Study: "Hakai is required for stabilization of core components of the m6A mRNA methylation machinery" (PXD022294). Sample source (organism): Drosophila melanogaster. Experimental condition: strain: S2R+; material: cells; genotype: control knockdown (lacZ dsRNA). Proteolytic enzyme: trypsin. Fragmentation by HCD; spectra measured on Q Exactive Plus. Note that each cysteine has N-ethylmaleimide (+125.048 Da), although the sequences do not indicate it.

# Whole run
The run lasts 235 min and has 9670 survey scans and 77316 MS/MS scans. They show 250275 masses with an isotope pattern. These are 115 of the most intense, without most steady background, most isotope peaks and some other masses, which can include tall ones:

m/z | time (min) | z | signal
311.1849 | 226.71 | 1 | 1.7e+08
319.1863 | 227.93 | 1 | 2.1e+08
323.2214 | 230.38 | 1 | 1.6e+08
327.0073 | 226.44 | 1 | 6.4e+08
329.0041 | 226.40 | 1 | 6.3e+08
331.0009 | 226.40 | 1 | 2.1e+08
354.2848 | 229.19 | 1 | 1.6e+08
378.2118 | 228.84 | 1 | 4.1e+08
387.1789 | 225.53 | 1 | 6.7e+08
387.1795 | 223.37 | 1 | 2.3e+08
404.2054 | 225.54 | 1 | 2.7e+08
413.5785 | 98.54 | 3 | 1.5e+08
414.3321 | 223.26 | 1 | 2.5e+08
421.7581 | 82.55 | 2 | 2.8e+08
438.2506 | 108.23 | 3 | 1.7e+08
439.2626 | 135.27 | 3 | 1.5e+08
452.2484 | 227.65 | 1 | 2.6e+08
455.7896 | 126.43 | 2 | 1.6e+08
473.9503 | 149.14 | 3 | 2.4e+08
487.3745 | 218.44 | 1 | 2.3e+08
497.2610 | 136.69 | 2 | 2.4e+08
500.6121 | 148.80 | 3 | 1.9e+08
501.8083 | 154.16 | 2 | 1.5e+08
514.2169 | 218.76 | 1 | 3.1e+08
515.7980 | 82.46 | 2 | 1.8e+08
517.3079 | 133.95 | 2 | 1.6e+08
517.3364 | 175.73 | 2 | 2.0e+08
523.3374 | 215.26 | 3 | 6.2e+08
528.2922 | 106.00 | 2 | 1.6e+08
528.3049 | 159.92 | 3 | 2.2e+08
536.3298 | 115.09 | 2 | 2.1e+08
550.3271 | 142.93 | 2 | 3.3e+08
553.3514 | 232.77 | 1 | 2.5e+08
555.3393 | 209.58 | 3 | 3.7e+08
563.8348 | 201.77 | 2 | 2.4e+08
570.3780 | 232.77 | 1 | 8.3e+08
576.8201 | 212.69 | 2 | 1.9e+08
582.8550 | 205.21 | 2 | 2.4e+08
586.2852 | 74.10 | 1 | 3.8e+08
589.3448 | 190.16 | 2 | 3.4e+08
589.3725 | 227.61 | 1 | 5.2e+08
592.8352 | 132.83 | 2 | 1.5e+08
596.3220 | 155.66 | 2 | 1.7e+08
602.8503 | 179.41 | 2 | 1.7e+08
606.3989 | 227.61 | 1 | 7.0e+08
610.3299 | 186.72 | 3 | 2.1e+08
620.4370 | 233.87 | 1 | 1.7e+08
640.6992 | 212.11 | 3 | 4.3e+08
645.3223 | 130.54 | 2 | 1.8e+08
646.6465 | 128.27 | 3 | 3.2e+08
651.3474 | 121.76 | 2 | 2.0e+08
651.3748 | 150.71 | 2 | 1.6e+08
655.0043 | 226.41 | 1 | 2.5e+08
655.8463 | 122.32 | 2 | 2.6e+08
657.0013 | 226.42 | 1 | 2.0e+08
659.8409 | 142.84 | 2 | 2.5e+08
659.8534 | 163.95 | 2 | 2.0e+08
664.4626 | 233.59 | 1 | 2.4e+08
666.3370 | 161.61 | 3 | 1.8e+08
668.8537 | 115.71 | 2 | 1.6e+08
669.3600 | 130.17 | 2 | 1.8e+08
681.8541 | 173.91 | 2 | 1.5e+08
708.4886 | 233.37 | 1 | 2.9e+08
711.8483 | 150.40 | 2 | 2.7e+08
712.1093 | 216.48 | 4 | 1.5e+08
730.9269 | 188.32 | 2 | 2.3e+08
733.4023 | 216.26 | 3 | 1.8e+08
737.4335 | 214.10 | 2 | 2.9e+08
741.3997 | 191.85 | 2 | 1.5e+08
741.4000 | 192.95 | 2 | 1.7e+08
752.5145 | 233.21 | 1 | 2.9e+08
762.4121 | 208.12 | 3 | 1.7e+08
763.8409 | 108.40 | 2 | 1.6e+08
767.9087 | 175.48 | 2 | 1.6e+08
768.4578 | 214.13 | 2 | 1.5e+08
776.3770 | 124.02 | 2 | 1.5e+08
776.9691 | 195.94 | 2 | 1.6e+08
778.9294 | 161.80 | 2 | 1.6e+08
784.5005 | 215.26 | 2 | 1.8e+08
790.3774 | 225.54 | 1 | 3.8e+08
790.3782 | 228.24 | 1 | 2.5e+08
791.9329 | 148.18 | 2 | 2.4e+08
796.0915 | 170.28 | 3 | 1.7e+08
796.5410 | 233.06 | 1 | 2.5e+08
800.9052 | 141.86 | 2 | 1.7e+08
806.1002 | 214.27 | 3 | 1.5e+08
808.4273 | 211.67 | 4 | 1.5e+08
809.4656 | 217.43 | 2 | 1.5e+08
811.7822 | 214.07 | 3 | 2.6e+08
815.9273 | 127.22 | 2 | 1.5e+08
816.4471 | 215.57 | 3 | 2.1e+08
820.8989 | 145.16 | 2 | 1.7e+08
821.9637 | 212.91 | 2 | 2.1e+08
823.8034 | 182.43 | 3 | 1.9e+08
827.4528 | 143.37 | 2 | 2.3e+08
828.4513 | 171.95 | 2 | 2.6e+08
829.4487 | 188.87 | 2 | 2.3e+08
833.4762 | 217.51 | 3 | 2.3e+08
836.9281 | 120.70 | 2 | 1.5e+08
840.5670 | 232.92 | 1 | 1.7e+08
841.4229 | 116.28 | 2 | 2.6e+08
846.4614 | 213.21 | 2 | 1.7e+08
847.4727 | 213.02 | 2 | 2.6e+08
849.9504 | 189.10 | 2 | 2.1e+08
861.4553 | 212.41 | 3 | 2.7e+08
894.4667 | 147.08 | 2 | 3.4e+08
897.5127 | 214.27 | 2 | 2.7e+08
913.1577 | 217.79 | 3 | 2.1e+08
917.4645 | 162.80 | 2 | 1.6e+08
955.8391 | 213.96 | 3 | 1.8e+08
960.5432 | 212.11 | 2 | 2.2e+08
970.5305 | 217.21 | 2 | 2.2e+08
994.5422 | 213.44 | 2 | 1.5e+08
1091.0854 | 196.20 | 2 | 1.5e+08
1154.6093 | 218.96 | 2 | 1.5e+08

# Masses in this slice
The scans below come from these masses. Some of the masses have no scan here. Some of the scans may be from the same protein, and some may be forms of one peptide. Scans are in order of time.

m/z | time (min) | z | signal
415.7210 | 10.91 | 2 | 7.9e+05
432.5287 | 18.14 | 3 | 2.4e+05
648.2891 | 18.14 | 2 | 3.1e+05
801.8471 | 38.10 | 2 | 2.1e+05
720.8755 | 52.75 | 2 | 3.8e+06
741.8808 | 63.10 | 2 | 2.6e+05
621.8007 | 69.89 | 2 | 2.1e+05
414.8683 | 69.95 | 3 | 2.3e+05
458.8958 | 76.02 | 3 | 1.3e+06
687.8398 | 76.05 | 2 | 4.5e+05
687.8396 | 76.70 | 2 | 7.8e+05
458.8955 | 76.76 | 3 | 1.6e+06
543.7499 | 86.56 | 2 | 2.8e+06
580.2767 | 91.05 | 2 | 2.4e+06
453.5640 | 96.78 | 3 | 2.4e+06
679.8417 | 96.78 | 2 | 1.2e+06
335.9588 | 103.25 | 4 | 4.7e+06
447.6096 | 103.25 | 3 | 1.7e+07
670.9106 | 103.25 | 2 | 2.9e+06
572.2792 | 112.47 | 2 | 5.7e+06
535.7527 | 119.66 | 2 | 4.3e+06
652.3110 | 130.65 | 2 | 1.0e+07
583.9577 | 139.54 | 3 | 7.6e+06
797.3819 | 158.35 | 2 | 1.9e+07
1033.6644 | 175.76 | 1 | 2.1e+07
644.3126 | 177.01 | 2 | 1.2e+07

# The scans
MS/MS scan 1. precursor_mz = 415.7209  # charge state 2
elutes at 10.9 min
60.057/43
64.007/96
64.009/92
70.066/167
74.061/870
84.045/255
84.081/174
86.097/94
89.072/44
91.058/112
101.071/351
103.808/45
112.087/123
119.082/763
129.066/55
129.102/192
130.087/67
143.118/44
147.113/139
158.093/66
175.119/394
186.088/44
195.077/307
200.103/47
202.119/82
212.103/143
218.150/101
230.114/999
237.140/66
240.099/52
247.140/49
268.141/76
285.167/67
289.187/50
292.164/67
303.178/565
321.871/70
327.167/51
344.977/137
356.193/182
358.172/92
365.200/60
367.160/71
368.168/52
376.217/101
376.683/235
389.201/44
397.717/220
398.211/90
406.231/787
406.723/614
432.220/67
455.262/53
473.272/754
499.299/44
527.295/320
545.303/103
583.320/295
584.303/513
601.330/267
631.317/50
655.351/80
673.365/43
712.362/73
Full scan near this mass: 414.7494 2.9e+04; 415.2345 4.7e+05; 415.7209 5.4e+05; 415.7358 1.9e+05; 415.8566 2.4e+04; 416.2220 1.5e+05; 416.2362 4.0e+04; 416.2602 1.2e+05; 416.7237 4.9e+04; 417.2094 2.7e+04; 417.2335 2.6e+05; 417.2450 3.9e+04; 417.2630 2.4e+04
Candidate peptides:
1. TQQPSAAK [99%]
Source protein: Brahma associated protein 155 kDa (mor, Q9VF03)
Peak identities: P immonium at 70.066 | a1 at 74.061 | Q-NH3 immonium at 84.045 | K-NH3 immonium at 84.081 | Q immonium at 101.071 | y1-H2O at 129.102 | y1-NH3 at 130.087 | y1 at 147.113 | a2 at 202.119 | b2-H2O at 212.103 | y2 at 218.150 | b2 at 230.114 | y5++ at 237.140 | y3 at 289.187 | y6-H2O++ at 292.164 | PSAA internal at 327.167 | y7-H2O++ at 356.193 | b3 at 358.172 | y7++ at 365.200 | y4 at 376.217 | y5-H2O at 455.262 | y5 at 473.272 | y6-H2O at 583.320 | y6-NH3 at 584.303 | y6 at 601.330 | y7-NH3 at 712.362

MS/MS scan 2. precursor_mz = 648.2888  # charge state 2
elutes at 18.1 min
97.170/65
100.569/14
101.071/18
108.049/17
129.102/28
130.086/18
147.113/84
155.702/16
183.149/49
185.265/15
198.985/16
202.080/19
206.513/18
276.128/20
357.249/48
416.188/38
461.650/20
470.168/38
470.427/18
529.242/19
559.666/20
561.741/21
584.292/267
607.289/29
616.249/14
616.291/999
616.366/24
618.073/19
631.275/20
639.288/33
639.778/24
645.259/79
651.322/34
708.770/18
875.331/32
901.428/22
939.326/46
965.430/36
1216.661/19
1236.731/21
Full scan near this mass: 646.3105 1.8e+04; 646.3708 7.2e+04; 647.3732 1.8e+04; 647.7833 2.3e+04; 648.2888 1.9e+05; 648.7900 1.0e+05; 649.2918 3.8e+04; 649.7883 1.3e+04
Candidate peptides:
1. SRGDNDM(ox)M(ox)PIK [90%]
Source protein: Brahma associated protein 155 kDa (mor, Q9VF03)
Peak identities: y1-H2O at 129.102 | y1-NH3 at 130.086 | y1 at 147.113 | y3 at 357.249 | b4 at 416.188 | b8-NH3++ at 461.650 | b8++ at 470.168 | precursor-CH4SO++ at 616.291 | precursor-H2O++ at 639.288 | precursor-NH3++ at 639.778 | b6 at 645.259 | y5 at 651.322 | b8-CH4SO at 875.331 | b8 at 939.326

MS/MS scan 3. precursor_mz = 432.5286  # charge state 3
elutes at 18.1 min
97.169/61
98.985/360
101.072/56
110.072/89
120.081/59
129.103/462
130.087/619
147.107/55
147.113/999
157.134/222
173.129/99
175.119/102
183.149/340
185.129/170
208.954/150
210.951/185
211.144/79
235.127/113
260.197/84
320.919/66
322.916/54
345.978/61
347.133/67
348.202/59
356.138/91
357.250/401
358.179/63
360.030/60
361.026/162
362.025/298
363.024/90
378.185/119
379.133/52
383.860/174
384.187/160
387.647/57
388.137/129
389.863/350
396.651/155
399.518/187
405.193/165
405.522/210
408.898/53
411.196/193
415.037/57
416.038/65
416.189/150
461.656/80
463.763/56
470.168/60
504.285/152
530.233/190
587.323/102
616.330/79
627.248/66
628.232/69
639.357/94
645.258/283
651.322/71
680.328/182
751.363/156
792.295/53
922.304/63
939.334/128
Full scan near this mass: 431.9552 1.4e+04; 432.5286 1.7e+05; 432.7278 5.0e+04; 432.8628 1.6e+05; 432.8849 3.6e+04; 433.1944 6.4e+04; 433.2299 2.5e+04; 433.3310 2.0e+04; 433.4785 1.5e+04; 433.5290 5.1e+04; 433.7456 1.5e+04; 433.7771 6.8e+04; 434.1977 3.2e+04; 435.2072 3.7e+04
Same neutral mass as scan 2, in a different charge state and at about the same time. The peaks in common include scan 2's b4, b6, b8, b8++, y1, y3 and y5.
Candidate peptides:
1. SRGDNDM(ox)M(ox)PIK [99%]
Source protein: Brahma associated protein 155 kDa (mor, Q9VF03)
Peak identities: y1-H2O at 129.103 | y1-NH3 at 130.087 | y1 at 147.113 | y2 at 260.197 | y3 at 357.250 | M(ox)PI internal at 358.179 | b7-H2O++ at 387.647 | b7-NH3++ at 388.137 | b7++ at 396.651 | precursor-CH4SO+++ at 411.196 | b4 at 416.189 | b8-NH3++ at 461.656 | b8++ at 470.168 | y4 at 504.285 | b5 at 530.233 | y5-CH4SO at 587.323 | b6-H2O at 627.248 | b6-NH3 at 628.232 | b6 at 645.258 | y5 at 651.322 | b7 at 792.295 | b8-NH3 at 922.304 | b8 at 939.334

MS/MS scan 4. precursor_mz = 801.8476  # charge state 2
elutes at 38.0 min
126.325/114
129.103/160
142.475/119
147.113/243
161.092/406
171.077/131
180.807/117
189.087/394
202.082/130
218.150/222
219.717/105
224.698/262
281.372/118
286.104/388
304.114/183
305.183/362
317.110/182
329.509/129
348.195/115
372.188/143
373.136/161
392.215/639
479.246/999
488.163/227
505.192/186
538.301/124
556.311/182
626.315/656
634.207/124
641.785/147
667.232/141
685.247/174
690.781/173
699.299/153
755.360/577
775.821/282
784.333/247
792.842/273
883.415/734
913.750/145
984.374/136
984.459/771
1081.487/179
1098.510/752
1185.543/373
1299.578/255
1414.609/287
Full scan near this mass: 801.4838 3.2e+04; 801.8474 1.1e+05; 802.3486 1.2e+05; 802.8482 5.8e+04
Candidate peptides:
1. TSDNSNTQEFSSSAK [99%]
Source protein: Brahma associated protein 155 kDa (mor, Q9VF03)
Peak identities: y1-H2O at 129.103 | y1 at 147.113 | a2 at 161.092 | b2-H2O at 171.077 | b2 at 189.087 | NS internal at 202.082 | y2 at 218.150 | b3-H2O at 286.104 | b3 at 304.114 | y3 at 305.183 | SDN internal at 317.110 | y4 at 392.215 | y5 at 479.246 | b5-NH3 at 488.163 | b5 at 505.192 | y6 at 626.315 | y12-NH3++ at 641.785 | y13-NH3++ at 699.299 | y7 at 755.360 | precursor-H2O++ at 792.842 | y8 at 883.415 | y9 at 984.459 | y10-NH3 at 1081.487 | y10 at 1098.510 | y11 at 1185.543 | y12 at 1299.578 | y13 at 1414.609

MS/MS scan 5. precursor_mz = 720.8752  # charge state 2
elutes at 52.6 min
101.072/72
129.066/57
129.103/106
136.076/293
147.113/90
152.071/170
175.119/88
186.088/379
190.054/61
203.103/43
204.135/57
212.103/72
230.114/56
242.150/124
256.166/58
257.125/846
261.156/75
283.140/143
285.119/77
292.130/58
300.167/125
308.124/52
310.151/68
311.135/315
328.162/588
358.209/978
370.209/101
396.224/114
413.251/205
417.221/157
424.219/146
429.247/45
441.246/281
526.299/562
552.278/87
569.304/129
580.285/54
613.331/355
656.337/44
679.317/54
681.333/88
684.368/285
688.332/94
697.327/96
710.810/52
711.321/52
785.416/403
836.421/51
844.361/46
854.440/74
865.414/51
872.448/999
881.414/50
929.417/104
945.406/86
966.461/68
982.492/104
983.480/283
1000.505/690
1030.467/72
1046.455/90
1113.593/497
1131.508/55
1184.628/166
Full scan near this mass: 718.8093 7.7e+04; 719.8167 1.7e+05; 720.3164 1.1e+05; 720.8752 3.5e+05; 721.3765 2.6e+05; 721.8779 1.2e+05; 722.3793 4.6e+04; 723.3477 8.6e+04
Candidate peptides:
1. ANAALQSTASPAPGGK [99%]
Source protein: Brahma associated protein 155 kDa (mor, Q9VF03)
Peak identities: Q immonium at 101.072 | y1-H2O at 129.103 | y1 at 147.113 | b2 at 186.088 | y2 at 204.135 | PGG internal at 212.103 | LQ internal at 242.150 | AAL internal at 256.166 | b3 at 257.125 | y3 at 261.156 | APGG internal at 283.140 | a4 at 300.167 | b4-H2O at 310.151 | b4-NH3 at 311.135 | b4 at 328.162 | y4 at 358.209 | NAAL internal at 370.209 | a5 at 413.251 | b5-NH3 at 424.219 | y5 at 429.247 | b5 at 441.246 | y6 at 526.299 | b6-NH3 at 552.278 | b6 at 569.304 | y7 at 613.331 | b7 at 656.337 | y8 at 684.368 | y9 at 785.416 | y10-H2O at 854.440 | y10 at 872.448 | y11-H2O at 982.492 | y11-NH3 at 983.480 | y11 at 1000.505 | y12 at 1113.593 | y13 at 1184.628

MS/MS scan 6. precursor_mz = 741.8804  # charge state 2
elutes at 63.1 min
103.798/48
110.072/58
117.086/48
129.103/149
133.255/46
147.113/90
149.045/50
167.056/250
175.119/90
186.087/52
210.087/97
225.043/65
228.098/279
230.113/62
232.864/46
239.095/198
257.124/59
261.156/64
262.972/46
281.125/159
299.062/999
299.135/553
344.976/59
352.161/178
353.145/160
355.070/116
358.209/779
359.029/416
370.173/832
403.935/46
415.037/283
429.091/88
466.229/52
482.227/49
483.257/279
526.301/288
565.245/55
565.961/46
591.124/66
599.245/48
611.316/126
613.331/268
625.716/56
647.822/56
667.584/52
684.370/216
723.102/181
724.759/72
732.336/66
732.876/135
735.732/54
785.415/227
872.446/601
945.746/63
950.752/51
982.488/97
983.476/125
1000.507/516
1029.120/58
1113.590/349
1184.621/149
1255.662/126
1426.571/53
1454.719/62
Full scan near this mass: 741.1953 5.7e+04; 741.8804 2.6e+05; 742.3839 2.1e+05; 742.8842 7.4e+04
Candidate peptides:
1. (ac)-ANAALQSTASPAPGGK [35%]
Source protein: Brahma associated protein 155 kDa (mor, Q9VF03), if the peptide is right
Peak identities: y1-H2O at 129.103 | y1 at 147.113 | NA internal at 186.087 | b2-H2O at 210.087 | b2 at 228.098 | NAA internal at 257.124 | y3 at 261.156 | b3-H2O at 281.125 | b3 at 299.135 | b4-H2O at 352.161 | b4-NH3 at 353.145 | y4 at 358.209 | b4 at 370.173 | b5-NH3 at 466.229 | b5 at 483.257 | y6 at 526.301 | b6 at 611.316 | y7 at 613.331 | y8 at 684.370 | precursor-H2O++ at 732.876 | y9 at 785.415 | y10 at 872.446 | y11-H2O at 982.488 | y11-NH3 at 983.476 | y11 at 1000.507 | y12 at 1113.590 | y13 at 1184.621 | y14 at 1255.662

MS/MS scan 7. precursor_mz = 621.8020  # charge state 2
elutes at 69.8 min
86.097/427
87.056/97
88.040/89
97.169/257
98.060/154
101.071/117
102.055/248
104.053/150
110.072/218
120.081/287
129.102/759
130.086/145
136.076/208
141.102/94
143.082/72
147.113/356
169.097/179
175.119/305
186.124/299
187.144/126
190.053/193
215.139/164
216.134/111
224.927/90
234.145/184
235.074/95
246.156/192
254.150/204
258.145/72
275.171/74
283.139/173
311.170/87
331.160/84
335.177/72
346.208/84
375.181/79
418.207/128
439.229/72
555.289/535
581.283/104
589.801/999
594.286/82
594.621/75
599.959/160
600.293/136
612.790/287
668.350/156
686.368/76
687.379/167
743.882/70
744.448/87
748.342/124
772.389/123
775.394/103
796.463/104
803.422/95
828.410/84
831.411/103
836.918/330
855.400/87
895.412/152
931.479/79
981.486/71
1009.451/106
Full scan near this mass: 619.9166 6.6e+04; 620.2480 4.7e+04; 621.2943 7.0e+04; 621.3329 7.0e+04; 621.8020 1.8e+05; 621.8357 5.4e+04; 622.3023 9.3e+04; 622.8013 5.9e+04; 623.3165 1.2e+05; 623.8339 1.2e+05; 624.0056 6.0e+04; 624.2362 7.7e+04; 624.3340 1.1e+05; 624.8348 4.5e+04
Candidate peptides:
1. RAM(ox)PEFFNSK [99%]
Source protein: Brahma associated protein 155 kDa (mor, Q9VF03)
Peak identities: N immonium at 87.056 | E immonium at 102.055 | M immonium at 104.053 | F immonium at 120.081 | y1-H2O at 129.102 | y1-NH3 at 130.086 | y1 at 147.113 | y2-H2O at 216.134 | y2 at 234.145 | y3-NH3 at 331.160 | b3 at 375.181 | precursor-CH4SO++ at 589.801 | precursor-H2O++ at 612.790 | b6 at 748.342 | b7-CH4SO at 831.411 | b7 at 895.412 | b8 at 1009.451

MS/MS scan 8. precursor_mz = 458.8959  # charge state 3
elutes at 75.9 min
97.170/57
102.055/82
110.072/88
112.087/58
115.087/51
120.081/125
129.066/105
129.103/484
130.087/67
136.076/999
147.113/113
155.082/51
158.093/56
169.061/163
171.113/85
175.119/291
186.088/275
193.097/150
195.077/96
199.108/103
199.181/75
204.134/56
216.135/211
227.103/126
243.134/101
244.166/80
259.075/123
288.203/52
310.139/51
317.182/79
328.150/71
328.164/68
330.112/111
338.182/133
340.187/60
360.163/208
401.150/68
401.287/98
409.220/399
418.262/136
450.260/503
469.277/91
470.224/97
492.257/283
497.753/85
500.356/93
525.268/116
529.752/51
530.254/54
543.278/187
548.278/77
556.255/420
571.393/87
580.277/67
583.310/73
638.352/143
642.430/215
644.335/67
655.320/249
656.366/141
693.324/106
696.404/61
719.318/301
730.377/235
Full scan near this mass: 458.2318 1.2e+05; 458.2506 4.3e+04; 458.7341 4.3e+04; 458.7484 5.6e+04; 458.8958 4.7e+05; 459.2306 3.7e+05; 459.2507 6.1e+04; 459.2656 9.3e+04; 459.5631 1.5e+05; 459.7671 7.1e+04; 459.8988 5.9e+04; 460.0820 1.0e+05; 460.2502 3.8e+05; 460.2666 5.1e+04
Candidate peptides:
1. SKTPEIYM(ox)AYR [99%]
Source protein: Brahma associated protein 155 kDa (mor, Q9VF03)
Peak identities: E immonium at 102.055 | R-NH3 immonium at 112.087 | Y immonium at 136.076 | y1-NH3 at 158.093 | y1 at 175.119 | b2-NH3 at 199.108 | b2 at 216.135 | PE internal at 227.103 | EI internal at 243.134 | TPE-H2O internal at 310.139 | b3 at 317.182 | TPE internal at 328.150 | y5-CH4SO++ at 328.164 | y2 at 338.182 | PEI internal at 340.187 | y5++ at 360.163 | y3 at 409.220 | y4-CH4SO at 492.257 | y8-CH4SO++ at 497.753 | b5-H2O at 525.268 | y8++ at 529.752 | y8++ iso1 at 530.254 | b5 at 543.278 | y9-CH4SO++ at 548.278 | y4 at 556.255 | y9++ at 580.277 | b6-H2O at 638.352 | y5-CH4SO at 655.320 | b6 at 656.366 | y5 at 719.318
Further peaks fit a co-eluting peptide: QM(ox)AAVLLR, charge 2, m/z 459.27; its peaks: y2 at 288.203 | y3 at 401.287 | y4 at 500.356 | y5 at 571.393 | y6 at 642.430

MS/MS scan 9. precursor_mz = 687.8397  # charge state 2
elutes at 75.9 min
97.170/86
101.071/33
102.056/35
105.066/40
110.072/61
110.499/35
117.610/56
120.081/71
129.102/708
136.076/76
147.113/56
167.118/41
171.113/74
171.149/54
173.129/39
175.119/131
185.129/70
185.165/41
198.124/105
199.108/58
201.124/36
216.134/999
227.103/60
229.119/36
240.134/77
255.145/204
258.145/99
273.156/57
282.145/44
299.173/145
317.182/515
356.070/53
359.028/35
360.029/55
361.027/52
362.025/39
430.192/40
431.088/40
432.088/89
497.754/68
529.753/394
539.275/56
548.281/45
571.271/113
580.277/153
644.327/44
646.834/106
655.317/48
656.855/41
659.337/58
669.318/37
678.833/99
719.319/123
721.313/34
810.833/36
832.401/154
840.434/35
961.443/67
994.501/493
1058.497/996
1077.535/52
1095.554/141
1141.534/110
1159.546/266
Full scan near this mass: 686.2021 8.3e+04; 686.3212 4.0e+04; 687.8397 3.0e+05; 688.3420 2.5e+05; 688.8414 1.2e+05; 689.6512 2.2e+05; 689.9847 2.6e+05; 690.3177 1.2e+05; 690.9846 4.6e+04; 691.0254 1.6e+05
The same neutral mass as scan 8, in a different charge state and at about the same time. Recurring here: that scan's b2, b3, y1, y5, y8++ and y9++.
Candidate peptides:
1. SKTPEIYM(ox)AYR [99%]
Source protein: Brahma associated protein 155 kDa (mor, Q9VF03)
Peak identities: E immonium at 102.056 | Y immonium at 136.076 | y1 at 175.119 | b2-H2O at 198.124 | b2-NH3 at 199.108 | b2 at 216.134 | PE internal at 227.103 | b3-H2O at 299.173 | b3 at 317.182 | y8-CH4SO++ at 497.754 | y8++ at 529.753 | y9-CH4SO++ at 548.281 | y9-H2O++ at 571.271 | y9++ at 580.277 | y10++ at 644.327 | y5-CH4SO at 655.317 | precursor-H2O++ at 678.833 | y5 at 719.319 | y6 at 832.401 | y7 at 961.443 | y8-CH4SO at 994.501 | y8 at 1058.497 | y9-CH4SO at 1095.554 | y9-H2O at 1141.534 | y9 at 1159.546

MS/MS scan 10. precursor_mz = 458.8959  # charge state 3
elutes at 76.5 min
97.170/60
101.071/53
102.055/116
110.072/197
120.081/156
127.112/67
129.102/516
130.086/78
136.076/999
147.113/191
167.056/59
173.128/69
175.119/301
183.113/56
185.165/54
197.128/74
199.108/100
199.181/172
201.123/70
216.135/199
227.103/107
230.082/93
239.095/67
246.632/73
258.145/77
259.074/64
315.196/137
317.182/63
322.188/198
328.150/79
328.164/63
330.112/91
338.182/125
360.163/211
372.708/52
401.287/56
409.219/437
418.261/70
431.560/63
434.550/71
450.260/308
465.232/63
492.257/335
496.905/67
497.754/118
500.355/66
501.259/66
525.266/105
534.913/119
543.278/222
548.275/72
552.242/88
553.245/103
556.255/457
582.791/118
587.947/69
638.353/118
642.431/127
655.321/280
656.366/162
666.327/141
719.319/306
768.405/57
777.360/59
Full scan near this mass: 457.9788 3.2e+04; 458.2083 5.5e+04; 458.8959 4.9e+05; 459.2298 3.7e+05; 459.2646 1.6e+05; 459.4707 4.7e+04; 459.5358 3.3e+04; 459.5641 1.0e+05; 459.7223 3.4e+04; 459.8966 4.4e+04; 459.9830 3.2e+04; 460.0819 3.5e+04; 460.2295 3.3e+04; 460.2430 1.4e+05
The same precursor as scan 8. The peaks in common include scan 8's b5, b6, y1, y2, y3, y4, y5 and y5++.
Candidate peptides:
1. SKTPEIYM(ox)AYR [99%]
Source protein: Brahma associated protein 155 kDa (mor, Q9VF03)
Peak identities: E immonium at 102.055 | Y immonium at 136.076 | y1 at 175.119 | b2-NH3 at 199.108 | b2 at 216.135 | PE internal at 227.103 | b3 at 317.182 | TPE internal at 328.150 | y5-CH4SO++ at 328.164 | y2 at 338.182 | y5++ at 360.163 | y3 at 409.219 | y4-CH4SO at 492.257 | b5-H2O at 525.266 | b5 at 543.278 | y4 at 556.255 | b6-H2O at 638.353 | y5-CH4SO at 655.321 | b6 at 656.366 | y5 at 719.319 | y6-CH4SO at 768.405

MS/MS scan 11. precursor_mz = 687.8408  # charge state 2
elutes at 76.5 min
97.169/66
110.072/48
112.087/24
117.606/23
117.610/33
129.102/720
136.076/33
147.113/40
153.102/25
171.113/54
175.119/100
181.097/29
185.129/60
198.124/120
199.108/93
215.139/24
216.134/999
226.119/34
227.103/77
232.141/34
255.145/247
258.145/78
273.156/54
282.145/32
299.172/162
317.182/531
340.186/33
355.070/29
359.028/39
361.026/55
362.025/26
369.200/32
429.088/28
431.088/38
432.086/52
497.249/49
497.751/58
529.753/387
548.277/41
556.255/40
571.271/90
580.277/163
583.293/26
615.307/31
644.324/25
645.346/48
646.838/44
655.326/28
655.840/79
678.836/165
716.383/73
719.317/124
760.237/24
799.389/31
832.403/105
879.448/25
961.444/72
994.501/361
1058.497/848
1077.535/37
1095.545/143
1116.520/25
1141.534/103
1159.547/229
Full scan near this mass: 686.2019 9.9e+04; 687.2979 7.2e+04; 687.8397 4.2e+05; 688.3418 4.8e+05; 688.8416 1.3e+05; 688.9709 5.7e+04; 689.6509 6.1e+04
The same neutral mass as scan 8, in a different charge state. The peaks in common include that scan's b2, b3, y1, y4, y5, y8++ and y9++.
Candidate peptides:
1. SKTPEIYM(ox)AYR [99%]
Source protein: Brahma associated protein 155 kDa (mor, Q9VF03)
Peak identities: R-NH3 immonium at 112.087 | Y immonium at 136.076 | y1 at 175.119 | b2-H2O at 198.124 | b2-NH3 at 199.108 | b2 at 216.134 | PE internal at 227.103 | b3-H2O at 299.172 | b3 at 317.182 | PEI internal at 340.186 | y8-CH4SO++ at 497.751 | y8++ at 529.753 | y9-CH4SO++ at 548.277 | y4 at 556.255 | y9-H2O++ at 571.271 | y9++ at 580.277 | y10++ at 644.324 | precursor-CH4SO++ at 655.840 | precursor-H2O++ at 678.836 | y5 at 719.317 | y6 at 832.403 | y7 at 961.444 | y8-CH4SO at 994.501 | y8 at 1058.497 | y9-CH4SO at 1095.545 | y9-H2O at 1141.534 | y9 at 1159.547

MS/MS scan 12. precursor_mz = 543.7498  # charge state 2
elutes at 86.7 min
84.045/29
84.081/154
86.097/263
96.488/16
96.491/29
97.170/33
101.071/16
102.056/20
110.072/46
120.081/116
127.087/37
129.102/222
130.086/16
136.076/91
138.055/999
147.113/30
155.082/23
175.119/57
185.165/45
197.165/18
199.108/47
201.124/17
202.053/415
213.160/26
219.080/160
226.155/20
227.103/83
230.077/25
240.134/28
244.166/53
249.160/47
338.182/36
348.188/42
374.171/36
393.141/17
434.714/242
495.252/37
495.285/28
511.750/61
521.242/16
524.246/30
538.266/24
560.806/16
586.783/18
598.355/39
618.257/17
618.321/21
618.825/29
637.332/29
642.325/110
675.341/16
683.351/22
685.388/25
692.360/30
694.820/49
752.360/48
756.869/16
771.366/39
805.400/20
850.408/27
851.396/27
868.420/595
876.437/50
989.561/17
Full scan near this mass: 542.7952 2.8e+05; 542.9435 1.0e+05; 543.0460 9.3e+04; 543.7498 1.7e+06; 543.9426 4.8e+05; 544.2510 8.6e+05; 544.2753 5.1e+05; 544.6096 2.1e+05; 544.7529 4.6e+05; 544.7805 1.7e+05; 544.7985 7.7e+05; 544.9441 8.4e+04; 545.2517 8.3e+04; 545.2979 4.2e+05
Candidate peptides:
1. AM(ox)PEFFNSK [99%]
Source protein: Brahma associated protein 155 kDa (mor, Q9VF03)
Peak identities: E-H2O immonium at 84.045 | K-NH3 immonium at 84.081 | E immonium at 102.056 | F immonium at 120.081 | y1-H2O at 129.102 | y1-NH3 at 130.086 | y1 at 147.113 | b2-CH4SO at 155.082 | b2 at 219.080 | y3 at 348.188 | PEF internal at 374.171 | y7++ at 434.714 | y4 at 495.252 | precursor-CH4SO++ at 511.750 | PEFF internal at 521.242 | y5 at 642.325 | y6 at 771.366 | y7-H2O at 850.408 | y7-NH3 at 851.396 | y7 at 868.420

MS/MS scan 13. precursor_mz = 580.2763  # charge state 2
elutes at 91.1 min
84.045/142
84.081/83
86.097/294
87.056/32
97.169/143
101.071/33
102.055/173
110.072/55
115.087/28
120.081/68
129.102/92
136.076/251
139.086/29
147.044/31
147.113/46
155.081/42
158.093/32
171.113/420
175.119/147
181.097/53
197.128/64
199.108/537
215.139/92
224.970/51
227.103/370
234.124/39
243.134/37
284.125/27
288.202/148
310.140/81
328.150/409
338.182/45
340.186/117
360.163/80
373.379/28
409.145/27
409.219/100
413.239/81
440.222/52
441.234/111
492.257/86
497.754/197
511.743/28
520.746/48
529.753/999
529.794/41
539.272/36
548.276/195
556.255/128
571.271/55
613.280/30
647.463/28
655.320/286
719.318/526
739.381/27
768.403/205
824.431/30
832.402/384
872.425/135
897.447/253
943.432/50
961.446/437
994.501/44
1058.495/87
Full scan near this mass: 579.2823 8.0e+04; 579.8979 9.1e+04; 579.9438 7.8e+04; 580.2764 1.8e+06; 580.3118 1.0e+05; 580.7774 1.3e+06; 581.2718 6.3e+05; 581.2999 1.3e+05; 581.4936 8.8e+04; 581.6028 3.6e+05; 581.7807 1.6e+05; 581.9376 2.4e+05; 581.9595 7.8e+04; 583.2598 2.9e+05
Relative to scan 9, this peptide measures about 215.13 Da lighter. Shared peaks include that scan's y1, y5, y6, y7, y8 and y8++.
Candidate peptides:
1. TPEIYM(ox)AYR [99%]
Source protein: Brahma associated protein 155 kDa (mor, Q9VF03)
Peak identities: E-H2O immonium at 84.045 | L/I immonium at 86.097 | E immonium at 102.055 | Y immonium at 136.076 | y1-NH3 at 158.093 | a2 at 171.113 | y1 at 175.119 | b2-H2O at 181.097 | b2 at 199.108 | EI-CO internal at 215.139 | PE internal at 227.103 | EI internal at 243.134 | b3-H2O at 310.140 | b3 at 328.150 | y2 at 338.182 | PEI internal at 340.186 | y5++ at 360.163 | y3 at 409.219 | a4 at 413.239 | b4 at 441.234 | y4-CH4SO at 492.257 | y8-CH4SO++ at 497.754 | y8-H2O++ at 520.746 | y8++ at 529.753 | precursor-CH4SO++ at 548.276 | y4 at 556.255 | precursor-H2O++ at 571.271 | y5-CH4SO at 655.320 | y5 at 719.318 | y6-CH4SO at 768.403 | y6 at 832.402 | y7-CH4SO at 897.447 | y7-H2O at 943.432 | y7 at 961.446 | y8-CH4SO at 994.501 | y8 at 1058.495

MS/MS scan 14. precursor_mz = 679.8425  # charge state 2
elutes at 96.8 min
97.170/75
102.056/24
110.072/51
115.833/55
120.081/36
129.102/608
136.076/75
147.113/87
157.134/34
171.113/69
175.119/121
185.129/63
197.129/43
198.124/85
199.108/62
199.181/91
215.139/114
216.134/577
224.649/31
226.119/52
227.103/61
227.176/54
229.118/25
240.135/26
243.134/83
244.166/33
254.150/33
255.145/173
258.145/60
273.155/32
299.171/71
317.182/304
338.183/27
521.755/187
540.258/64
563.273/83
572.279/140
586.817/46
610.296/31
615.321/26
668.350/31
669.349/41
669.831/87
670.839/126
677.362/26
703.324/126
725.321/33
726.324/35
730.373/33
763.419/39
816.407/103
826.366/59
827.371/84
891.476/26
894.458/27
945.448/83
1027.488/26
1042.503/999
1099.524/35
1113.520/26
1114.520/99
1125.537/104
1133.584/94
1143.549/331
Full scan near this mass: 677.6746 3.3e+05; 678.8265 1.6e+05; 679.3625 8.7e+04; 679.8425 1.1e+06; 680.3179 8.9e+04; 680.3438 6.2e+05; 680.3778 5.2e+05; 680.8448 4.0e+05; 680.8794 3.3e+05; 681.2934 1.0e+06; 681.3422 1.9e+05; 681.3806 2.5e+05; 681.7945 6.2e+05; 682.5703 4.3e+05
Compared with scan 9, this peptide measures about 15.99 Da lighter. Recurring here: scan 9's b2, b3 and y1. Moved by the same mass, divided by the ion's charge: that scan's y5 to 703.324, y6 to 816.407, y7 to 945.448, y8 to 1042.503, y8++ to 521.755.
Candidate peptides:
1. SKTPEIYMAYR [99%]
Source protein: Brahma associated protein 155 kDa (mor, Q9VF03)
Peak identities: E immonium at 102.056 | Y immonium at 136.076 | y1 at 175.119 | b2-H2O at 198.124 | b2-NH3 at 199.108 | EI-CO internal at 215.139 | b2 at 216.134 | PE internal at 227.103 | EI internal at 243.134 | b3-H2O at 299.171 | b3 at 317.182 | y2 at 338.183 | y8++ at 521.755 | y4 at 540.258 | y9-H2O++ at 563.273 | y9++ at 572.279 | precursor-H2O++ at 670.839 | y5 at 703.324 | y6 at 816.407 | y7 at 945.448 | y8 at 1042.503 | y9-H2O at 1125.537 | y9 at 1143.549

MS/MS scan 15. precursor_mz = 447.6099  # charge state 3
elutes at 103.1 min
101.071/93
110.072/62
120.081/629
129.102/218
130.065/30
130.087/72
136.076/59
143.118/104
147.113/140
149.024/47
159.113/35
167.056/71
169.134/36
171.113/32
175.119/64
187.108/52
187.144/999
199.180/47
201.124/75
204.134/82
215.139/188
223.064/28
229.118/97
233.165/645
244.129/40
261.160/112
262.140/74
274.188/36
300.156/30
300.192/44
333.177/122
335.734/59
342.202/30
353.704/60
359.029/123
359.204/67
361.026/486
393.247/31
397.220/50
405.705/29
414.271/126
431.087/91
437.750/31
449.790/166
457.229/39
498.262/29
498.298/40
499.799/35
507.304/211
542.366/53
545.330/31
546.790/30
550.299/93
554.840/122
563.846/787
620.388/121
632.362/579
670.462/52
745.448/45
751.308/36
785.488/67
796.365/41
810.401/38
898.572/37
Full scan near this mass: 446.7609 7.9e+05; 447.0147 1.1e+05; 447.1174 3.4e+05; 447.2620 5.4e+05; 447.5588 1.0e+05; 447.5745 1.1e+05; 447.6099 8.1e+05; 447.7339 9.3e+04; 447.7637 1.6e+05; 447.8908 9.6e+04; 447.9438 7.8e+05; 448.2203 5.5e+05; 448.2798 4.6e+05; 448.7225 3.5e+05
Candidate peptides:
1. TLLDLDKKPLGK [99%]
Source protein: Brahma associated protein 155 kDa (mor, Q9VF03)
Peak identities: y1-H2O at 129.102 | y1-NH3 at 130.087 | LG-CO internal at 143.118 | y1 at 147.113 | y3++ at 159.113 | LG internal at 171.113 | y2-NH3 at 187.108 | a2 at 187.144 | LD-CO internal at 201.124 | y2 at 204.134 | b2 at 215.139 | LD internal at 229.118 | DK internal at 244.129 | y3-NH3 at 300.192 | y6++ at 335.734 | LLD internal at 342.202 | y7++ at 393.247 | y4 at 414.271 | y8++ at 449.790 | LDLD internal at 457.229 | y9-H2O++ at 498.298 | y9++ at 507.304 | y5 at 542.366 | y10-H2O++ at 554.840 | y10++ at 563.846 | y11++ at 620.388 | y6 at 670.462 | y7 at 785.488 | y8 at 898.572

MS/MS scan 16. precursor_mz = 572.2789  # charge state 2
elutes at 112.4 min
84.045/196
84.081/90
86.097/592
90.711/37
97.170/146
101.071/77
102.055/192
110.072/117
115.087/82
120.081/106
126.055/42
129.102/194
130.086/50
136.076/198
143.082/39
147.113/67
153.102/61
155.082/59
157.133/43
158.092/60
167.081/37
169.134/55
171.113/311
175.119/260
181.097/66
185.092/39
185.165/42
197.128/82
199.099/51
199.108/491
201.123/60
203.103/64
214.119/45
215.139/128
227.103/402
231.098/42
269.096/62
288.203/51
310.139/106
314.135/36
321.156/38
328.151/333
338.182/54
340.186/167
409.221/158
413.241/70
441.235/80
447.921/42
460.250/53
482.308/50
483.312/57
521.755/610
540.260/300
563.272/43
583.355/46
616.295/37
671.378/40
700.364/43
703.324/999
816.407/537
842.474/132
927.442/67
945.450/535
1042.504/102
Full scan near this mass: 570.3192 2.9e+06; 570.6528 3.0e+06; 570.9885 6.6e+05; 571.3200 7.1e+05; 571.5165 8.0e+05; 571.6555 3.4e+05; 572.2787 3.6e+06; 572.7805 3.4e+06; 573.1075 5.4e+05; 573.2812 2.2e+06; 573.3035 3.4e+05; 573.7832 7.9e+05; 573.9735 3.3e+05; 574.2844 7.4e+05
Relative to scan 13, this peptide measures about 15.99 Da lighter. Shared peaks include scan 13's b2, b3, b4, y1, y2 and y3. Shifted by that mass: that scan's y4 to 540.260, y5 to 703.324, y6 to 816.407, y7 to 945.450, y8 to 1042.504.
Candidate peptides:
1. TPEIYMAYR [99%]
Source protein: Brahma associated protein 155 kDa (mor, Q9VF03)
Peak identities: E-H2O immonium at 84.045 | L/I immonium at 86.097 | E immonium at 102.055 | Y immonium at 136.076 | y1-NH3 at 158.092 | a2 at 171.113 | y1 at 175.119 | b2-H2O at 181.097 | b2 at 199.108 | PE internal at 227.103 | b3-H2O at 310.139 | y2-NH3 at 321.156 | b3 at 328.151 | y2 at 338.182 | PEI internal at 340.186 | y3 at 409.221 | a4 at 413.241 | b4 at 441.235 | y8++ at 521.755 | y4 at 540.260 | precursor-H2O++ at 563.272 | y5 at 703.324 | y6 at 816.407 | y7-H2O at 927.442 | y7 at 945.450 | y8 at 1042.504

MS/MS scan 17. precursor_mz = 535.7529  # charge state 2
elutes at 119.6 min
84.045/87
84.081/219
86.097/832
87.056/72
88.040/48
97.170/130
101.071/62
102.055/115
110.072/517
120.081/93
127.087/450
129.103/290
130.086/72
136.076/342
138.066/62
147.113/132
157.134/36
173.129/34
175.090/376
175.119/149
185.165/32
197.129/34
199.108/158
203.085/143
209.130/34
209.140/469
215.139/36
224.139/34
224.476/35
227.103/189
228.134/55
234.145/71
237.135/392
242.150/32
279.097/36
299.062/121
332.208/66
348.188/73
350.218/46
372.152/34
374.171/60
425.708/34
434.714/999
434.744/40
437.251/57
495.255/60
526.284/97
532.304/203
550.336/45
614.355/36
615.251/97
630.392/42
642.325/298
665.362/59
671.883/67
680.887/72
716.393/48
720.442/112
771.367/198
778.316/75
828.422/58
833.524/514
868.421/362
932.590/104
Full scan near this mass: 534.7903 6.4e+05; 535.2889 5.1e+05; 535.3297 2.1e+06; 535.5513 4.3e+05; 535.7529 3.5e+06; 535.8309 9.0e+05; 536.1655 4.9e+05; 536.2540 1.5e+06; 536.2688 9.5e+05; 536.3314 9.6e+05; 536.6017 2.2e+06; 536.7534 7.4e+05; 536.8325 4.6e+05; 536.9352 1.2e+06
Against scan 12, the neutral mass is about 15.99 Da lighter. The peaks in common include scan 12's y1, y3, y4, y5, y6, y7 and y7++. Shifted by that mass: scan 12's b2 to 203.085.
Candidate peptides:
1. AMPEFFNSK [99%]
Source protein: Brahma associated protein 155 kDa (mor, Q9VF03)
Peak identities: E-H2O immonium at 84.045 | K-NH3 immonium at 84.081 | N immonium at 87.056 | E immonium at 102.055 | F immonium at 120.081 | y1-H2O at 129.103 | y1-NH3 at 130.086 | y1 at 147.113 | a2 at 175.090 | b2 at 203.085 | y2 at 234.145 | y3 at 348.188 | PEF internal at 374.171 | y7-H2O++ at 425.708 | y7++ at 434.714 | y4 at 495.255 | y5 at 642.325 | y6 at 771.367 | y7 at 868.421
Further peaks fit a co-eluting peptide: HVIIVSFVR, charge 2, m/z 535.33; its peaks: y1 at 175.119 | b2 at 237.135 | b3 at 350.218 | y6 at 720.442 | y7 at 833.524 | y8 at 932.590

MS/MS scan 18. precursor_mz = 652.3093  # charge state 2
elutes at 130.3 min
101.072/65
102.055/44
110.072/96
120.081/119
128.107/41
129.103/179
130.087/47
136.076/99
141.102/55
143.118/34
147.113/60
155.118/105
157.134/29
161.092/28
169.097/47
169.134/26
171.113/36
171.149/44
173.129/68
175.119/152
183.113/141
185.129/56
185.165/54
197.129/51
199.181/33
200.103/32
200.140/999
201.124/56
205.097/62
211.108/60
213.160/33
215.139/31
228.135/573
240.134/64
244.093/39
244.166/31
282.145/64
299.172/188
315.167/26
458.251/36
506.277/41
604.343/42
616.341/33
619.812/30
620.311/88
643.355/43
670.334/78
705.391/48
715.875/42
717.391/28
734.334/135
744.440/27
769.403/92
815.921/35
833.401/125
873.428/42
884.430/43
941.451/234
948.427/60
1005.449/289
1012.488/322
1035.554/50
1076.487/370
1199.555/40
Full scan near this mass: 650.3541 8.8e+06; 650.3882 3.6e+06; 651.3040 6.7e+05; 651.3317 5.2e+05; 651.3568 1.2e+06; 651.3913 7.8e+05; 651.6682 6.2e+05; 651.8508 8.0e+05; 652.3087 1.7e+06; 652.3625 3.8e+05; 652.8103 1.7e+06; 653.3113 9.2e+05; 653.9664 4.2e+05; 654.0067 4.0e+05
Candidate peptides:
1. NLAGDVCAIM(ox)R [99%]
Source protein: Brahma associated protein 155 kDa (mor, Q9VF03)
Peak identities: LA-CO internal at 157.134 | y1 at 175.119 | LA internal at 185.129 | a2 at 200.140 | b2-NH3 at 211.108 | b2 at 228.135 | AGD internal at 244.093 | b3-NH3 at 282.145 | b3 at 299.172 | y4 at 506.277 | precursor-CH4SO++ at 620.311 | y5-CH4SO at 670.334 | y5 at 734.334 | y6-CH4SO at 769.403 | y6 at 833.401 | y7-CH4SO at 884.430 | y8-CH4SO at 941.451 | y7 at 948.427 | y8 at 1005.449 | y9-CH4SO at 1012.488 | y9 at 1076.487

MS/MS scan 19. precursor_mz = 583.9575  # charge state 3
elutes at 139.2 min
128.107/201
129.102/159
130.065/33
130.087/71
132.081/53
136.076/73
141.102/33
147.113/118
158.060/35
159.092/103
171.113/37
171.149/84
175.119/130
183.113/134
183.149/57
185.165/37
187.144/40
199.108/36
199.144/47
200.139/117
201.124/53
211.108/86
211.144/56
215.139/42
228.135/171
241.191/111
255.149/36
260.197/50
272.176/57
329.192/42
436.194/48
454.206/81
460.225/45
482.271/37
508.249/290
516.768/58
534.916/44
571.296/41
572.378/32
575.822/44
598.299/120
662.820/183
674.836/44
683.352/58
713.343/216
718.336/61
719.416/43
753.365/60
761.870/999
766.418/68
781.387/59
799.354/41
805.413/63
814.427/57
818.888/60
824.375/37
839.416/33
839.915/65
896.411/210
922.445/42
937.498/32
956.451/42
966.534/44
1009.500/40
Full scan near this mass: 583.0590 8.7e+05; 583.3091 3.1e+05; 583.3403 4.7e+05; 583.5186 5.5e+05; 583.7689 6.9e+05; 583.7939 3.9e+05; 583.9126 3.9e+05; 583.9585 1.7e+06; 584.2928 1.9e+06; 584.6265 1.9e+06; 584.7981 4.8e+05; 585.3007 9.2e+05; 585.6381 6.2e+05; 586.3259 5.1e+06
Candidate peptides:
1. LNPTEYLTSTACRR [99%]
Source protein: Brahma associated protein 155 kDa (mor, Q9VF03)
Peak identities: Y immonium at 136.076 | PT-CO internal at 171.113 | y1 at 175.119 | LT-CO internal at 187.144 | PT internal at 199.108 | a2 at 200.139 | b2-NH3 at 211.108 | LT internal at 215.139 | b2 at 228.135 | y7++ at 460.225 | y8-NH3++ at 508.249 | y8++ at 516.768 | y9++ at 598.299 | y10++ at 662.820 | y11++ at 713.343 | b6 at 718.336 | y12++ at 761.870 | y13++ at 818.888

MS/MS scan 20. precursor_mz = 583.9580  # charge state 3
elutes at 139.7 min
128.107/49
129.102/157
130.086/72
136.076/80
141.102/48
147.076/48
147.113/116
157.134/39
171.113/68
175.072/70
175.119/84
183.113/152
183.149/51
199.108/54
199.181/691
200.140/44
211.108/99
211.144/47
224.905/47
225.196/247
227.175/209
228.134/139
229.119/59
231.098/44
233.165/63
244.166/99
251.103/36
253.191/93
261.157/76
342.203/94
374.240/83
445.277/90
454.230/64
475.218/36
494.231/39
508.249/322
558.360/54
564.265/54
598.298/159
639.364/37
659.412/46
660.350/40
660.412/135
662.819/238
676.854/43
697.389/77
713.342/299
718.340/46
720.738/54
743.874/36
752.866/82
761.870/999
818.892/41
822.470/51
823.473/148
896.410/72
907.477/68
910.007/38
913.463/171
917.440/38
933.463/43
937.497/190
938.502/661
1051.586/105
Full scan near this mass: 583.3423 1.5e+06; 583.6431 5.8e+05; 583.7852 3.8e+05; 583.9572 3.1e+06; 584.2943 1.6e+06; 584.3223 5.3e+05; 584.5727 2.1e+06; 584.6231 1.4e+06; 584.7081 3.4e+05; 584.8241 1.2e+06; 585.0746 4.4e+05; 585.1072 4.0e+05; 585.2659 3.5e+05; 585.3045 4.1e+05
The same precursor as scan 19 and at about the same time. Recurring here: scan 19's b2, b6, y1, y9++, y10++, y11++, y12++ and y13++.
Candidate peptides:
1. LNPTEYLTSTACRR [99%]
Source protein: Brahma associated protein 155 kDa (mor, Q9VF03)
Peak identities: Y immonium at 136.076 | y1 at 175.119 | a2 at 200.140 | b2-NH3 at 211.108 | b2 at 228.134 | y8-NH3++ at 508.249 | y9++ at 598.298 | y10++ at 662.819 | y11++ at 713.342 | b6 at 718.340 | y12-H2O++ at 752.866 | y12++ at 761.870 | y13++ at 818.892

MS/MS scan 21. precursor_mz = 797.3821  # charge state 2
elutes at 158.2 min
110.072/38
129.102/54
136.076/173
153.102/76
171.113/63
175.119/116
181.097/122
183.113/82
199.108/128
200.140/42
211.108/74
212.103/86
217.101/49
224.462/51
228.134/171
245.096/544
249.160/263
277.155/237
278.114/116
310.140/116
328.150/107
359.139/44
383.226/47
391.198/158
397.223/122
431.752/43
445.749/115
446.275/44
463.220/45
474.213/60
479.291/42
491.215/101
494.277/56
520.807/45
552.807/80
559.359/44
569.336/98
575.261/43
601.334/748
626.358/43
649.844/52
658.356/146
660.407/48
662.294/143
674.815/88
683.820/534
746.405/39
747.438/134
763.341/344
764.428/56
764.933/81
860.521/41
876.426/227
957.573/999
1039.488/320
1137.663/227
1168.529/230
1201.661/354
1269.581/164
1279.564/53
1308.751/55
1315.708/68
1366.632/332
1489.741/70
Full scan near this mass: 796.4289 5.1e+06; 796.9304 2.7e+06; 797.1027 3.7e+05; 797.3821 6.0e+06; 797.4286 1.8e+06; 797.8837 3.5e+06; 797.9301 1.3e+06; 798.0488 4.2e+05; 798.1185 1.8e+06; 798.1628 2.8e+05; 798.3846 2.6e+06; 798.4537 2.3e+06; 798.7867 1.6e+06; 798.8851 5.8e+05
Against scan 19, this peptide measures about 156.10 Da lighter. The peaks in common include scan 19's b2 and y1. Moved by the same mass, divided by the ion's charge: that scan's y12++ to 683.820 (y11++ here).
Candidate peptides:
1. LNPTEYLTSTACR [99%]
Source protein: Brahma associated protein 155 kDa (mor, Q9VF03)
Peak identities: Y immonium at 136.076 | y1 at 175.119 | a2 at 200.140 | b2-NH3 at 211.108 | b2 at 228.134 | PTE-H2O internal at 310.140 | PTE internal at 328.150 | y3 at 474.213 | PTEY internal at 491.215 | y4 at 575.261 | y5 at 662.294 | y11-H2O++ at 674.815 | y11++ at 683.820 | y6 at 763.341 | y7 at 876.426 | y8 at 1039.488 | y9 at 1168.529 | y10 at 1269.581 | y11 at 1366.632
Further peaks fit a co-eluting peptide: IYNPM(ox)PLSTLGTLR, charge 2, m/z 796.43; its peaks: b2 at 277.155 | b3 at 391.198 | y4 at 446.275 | y5 at 559.359 | y6 at 660.407 | y7 at 747.438 | y8 at 860.521 | y9 at 957.573 | y11 at 1201.661 | y12 at 1315.708

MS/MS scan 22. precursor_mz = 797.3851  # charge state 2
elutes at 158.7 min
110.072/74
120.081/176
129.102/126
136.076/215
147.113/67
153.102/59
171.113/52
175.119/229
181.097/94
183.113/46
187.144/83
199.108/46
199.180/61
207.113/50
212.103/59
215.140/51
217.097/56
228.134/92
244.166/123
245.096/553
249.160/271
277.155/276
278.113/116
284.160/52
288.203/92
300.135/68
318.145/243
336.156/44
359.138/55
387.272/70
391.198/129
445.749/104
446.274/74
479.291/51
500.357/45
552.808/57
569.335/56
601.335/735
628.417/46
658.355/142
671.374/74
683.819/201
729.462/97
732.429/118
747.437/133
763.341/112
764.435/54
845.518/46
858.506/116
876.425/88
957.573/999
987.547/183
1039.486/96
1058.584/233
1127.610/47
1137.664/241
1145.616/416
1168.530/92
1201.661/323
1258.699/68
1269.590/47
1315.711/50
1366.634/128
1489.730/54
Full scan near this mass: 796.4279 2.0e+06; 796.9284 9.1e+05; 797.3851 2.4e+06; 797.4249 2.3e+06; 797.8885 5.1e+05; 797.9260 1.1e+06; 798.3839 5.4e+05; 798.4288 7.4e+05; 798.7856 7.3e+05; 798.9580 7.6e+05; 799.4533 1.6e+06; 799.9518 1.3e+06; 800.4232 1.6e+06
The same precursor as scan 21. Shared peaks include that scan's y1, y6, y7, y8, y9, y10, y11 and y11++.
Candidate peptides:
1. LNPTEYLTSTACR [90%]
Source protein: Brahma associated protein 155 kDa (mor, Q9VF03)
Peak identities: Y immonium at 136.076 | y1 at 175.119 | b2 at 228.134 | y11++ at 683.819 | y6 at 763.341 | y7 at 876.425 | y8 at 1039.486 | y9 at 1168.530 | y10 at 1269.590 | y11 at 1366.634
Further peaks fit a co-eluting peptide: FSTLSAEETQLVLR, charge 2, m/z 797.43; its peaks: y2 at 288.203 | b3 at 336.156 | y3 at 387.272 | y4 at 500.357 | y5 at 628.417 | y6 at 729.462 | y7 at 858.506 | y8 at 987.547 | y9 at 1058.584 | y10 at 1145.616 | y11 at 1258.699

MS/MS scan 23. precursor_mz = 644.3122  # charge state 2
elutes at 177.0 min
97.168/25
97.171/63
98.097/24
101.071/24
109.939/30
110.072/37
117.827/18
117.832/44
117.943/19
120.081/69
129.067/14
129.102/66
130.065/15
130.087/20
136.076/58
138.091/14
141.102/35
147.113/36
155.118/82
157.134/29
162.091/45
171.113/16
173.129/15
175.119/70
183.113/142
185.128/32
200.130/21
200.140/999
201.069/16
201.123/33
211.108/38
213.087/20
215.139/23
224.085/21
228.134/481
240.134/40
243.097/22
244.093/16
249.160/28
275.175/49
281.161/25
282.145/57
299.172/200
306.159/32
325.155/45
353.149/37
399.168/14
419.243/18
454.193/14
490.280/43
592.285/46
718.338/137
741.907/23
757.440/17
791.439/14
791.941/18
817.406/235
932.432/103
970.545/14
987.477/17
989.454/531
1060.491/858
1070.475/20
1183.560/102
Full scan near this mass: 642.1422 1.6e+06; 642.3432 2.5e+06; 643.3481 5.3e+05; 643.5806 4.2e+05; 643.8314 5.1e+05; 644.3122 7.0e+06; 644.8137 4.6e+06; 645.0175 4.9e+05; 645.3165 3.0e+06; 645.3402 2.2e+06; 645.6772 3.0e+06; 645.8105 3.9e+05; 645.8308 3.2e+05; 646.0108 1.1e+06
Relative to scan 18, the neutral mass is about 15.99 Da lighter. Shared peaks include scan 18's b2, b3 and y1. Shifted by that mass: that scan's y4 to 490.280, y5 to 718.338, y6 to 817.406, y7 to 932.432, y8 to 989.454.
Candidate peptides:
1. NLAGDVCAIMR [99%]
Source protein: Brahma associated protein 155 kDa (mor, Q9VF03)
Peak identities: AG-CO internal at 101.071 | AG internal at 129.067 | LA-CO internal at 157.134 | y1 at 175.119 | LA internal at 185.128 | a2 at 200.140 | b2-NH3 at 211.108 | b2 at 228.134 | AGD internal at 244.093 | b3-H2O at 281.161 | b3-NH3 at 282.145 | b3 at 299.172 | y2 at 306.159 | VCA internal at 399.168 | y3 at 419.243 | b5-NH3 at 454.193 | y4 at 490.280 | y5 at 718.338 | y6 at 817.406 | y7 at 932.432 | y8 at 989.454 | y9 at 1060.491

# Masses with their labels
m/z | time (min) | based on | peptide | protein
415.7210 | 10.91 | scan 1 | TQQPSAAK | mor
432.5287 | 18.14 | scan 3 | SRGDNDM(ox)M(ox)PIK | mor
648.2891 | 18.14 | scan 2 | SRGDNDM(ox)M(ox)PIK | mor
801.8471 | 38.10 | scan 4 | TSDNSNTQEFSSSAK | mor
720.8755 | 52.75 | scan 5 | ANAALQSTASPAPGGK | mor
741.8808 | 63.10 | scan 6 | (ac)-ANAALQSTASPAPGGK (only a guess) | mor, if the peptide is right
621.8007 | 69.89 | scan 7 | RAM(ox)PEFFNSK | mor
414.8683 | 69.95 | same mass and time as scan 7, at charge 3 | RAM(ox)PEFFNSK | mor
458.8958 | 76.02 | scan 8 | SKTPEIYM(ox)AYR | mor
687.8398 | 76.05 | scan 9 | SKTPEIYM(ox)AYR | mor
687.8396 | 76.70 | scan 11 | SKTPEIYM(ox)AYR | mor
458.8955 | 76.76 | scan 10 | SKTPEIYM(ox)AYR | mor
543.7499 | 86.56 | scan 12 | AM(ox)PEFFNSK | mor
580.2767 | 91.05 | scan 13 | TPEIYM(ox)AYR | mor
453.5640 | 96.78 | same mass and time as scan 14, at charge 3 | SKTPEIYMAYR | mor
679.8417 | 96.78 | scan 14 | SKTPEIYMAYR | mor
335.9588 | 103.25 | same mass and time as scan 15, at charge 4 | TLLDLDKKPLGK | mor
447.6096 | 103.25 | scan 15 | TLLDLDKKPLGK | mor
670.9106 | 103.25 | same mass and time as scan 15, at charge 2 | TLLDLDKKPLGK | mor
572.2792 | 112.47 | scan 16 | TPEIYMAYR | mor
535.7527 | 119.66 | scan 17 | AMPEFFNSK | mor
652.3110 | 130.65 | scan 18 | NLAGDVCAIM(ox)R | mor
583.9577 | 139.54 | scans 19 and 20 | LNPTEYLTSTACRR | mor
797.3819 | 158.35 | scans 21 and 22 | LNPTEYLTSTACR | mor
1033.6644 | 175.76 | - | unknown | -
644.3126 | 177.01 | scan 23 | NLAGDVCAIMR | mor

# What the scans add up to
- Scans 1, 2, 3, 4, 5, 7, 8, 9, 10, 11, 12, 13, 14, 15, 16, 17, 18, 19, 20, 21, 22 and 23: 12 peptides of Brahma associated protein 155 kDa (mor, Q9VF03). These scans cover residues 363-389, 422-436, 470-479, 482-492, 501-525 and 575-594 of its 1209 residues. Scan 6 may belong here too.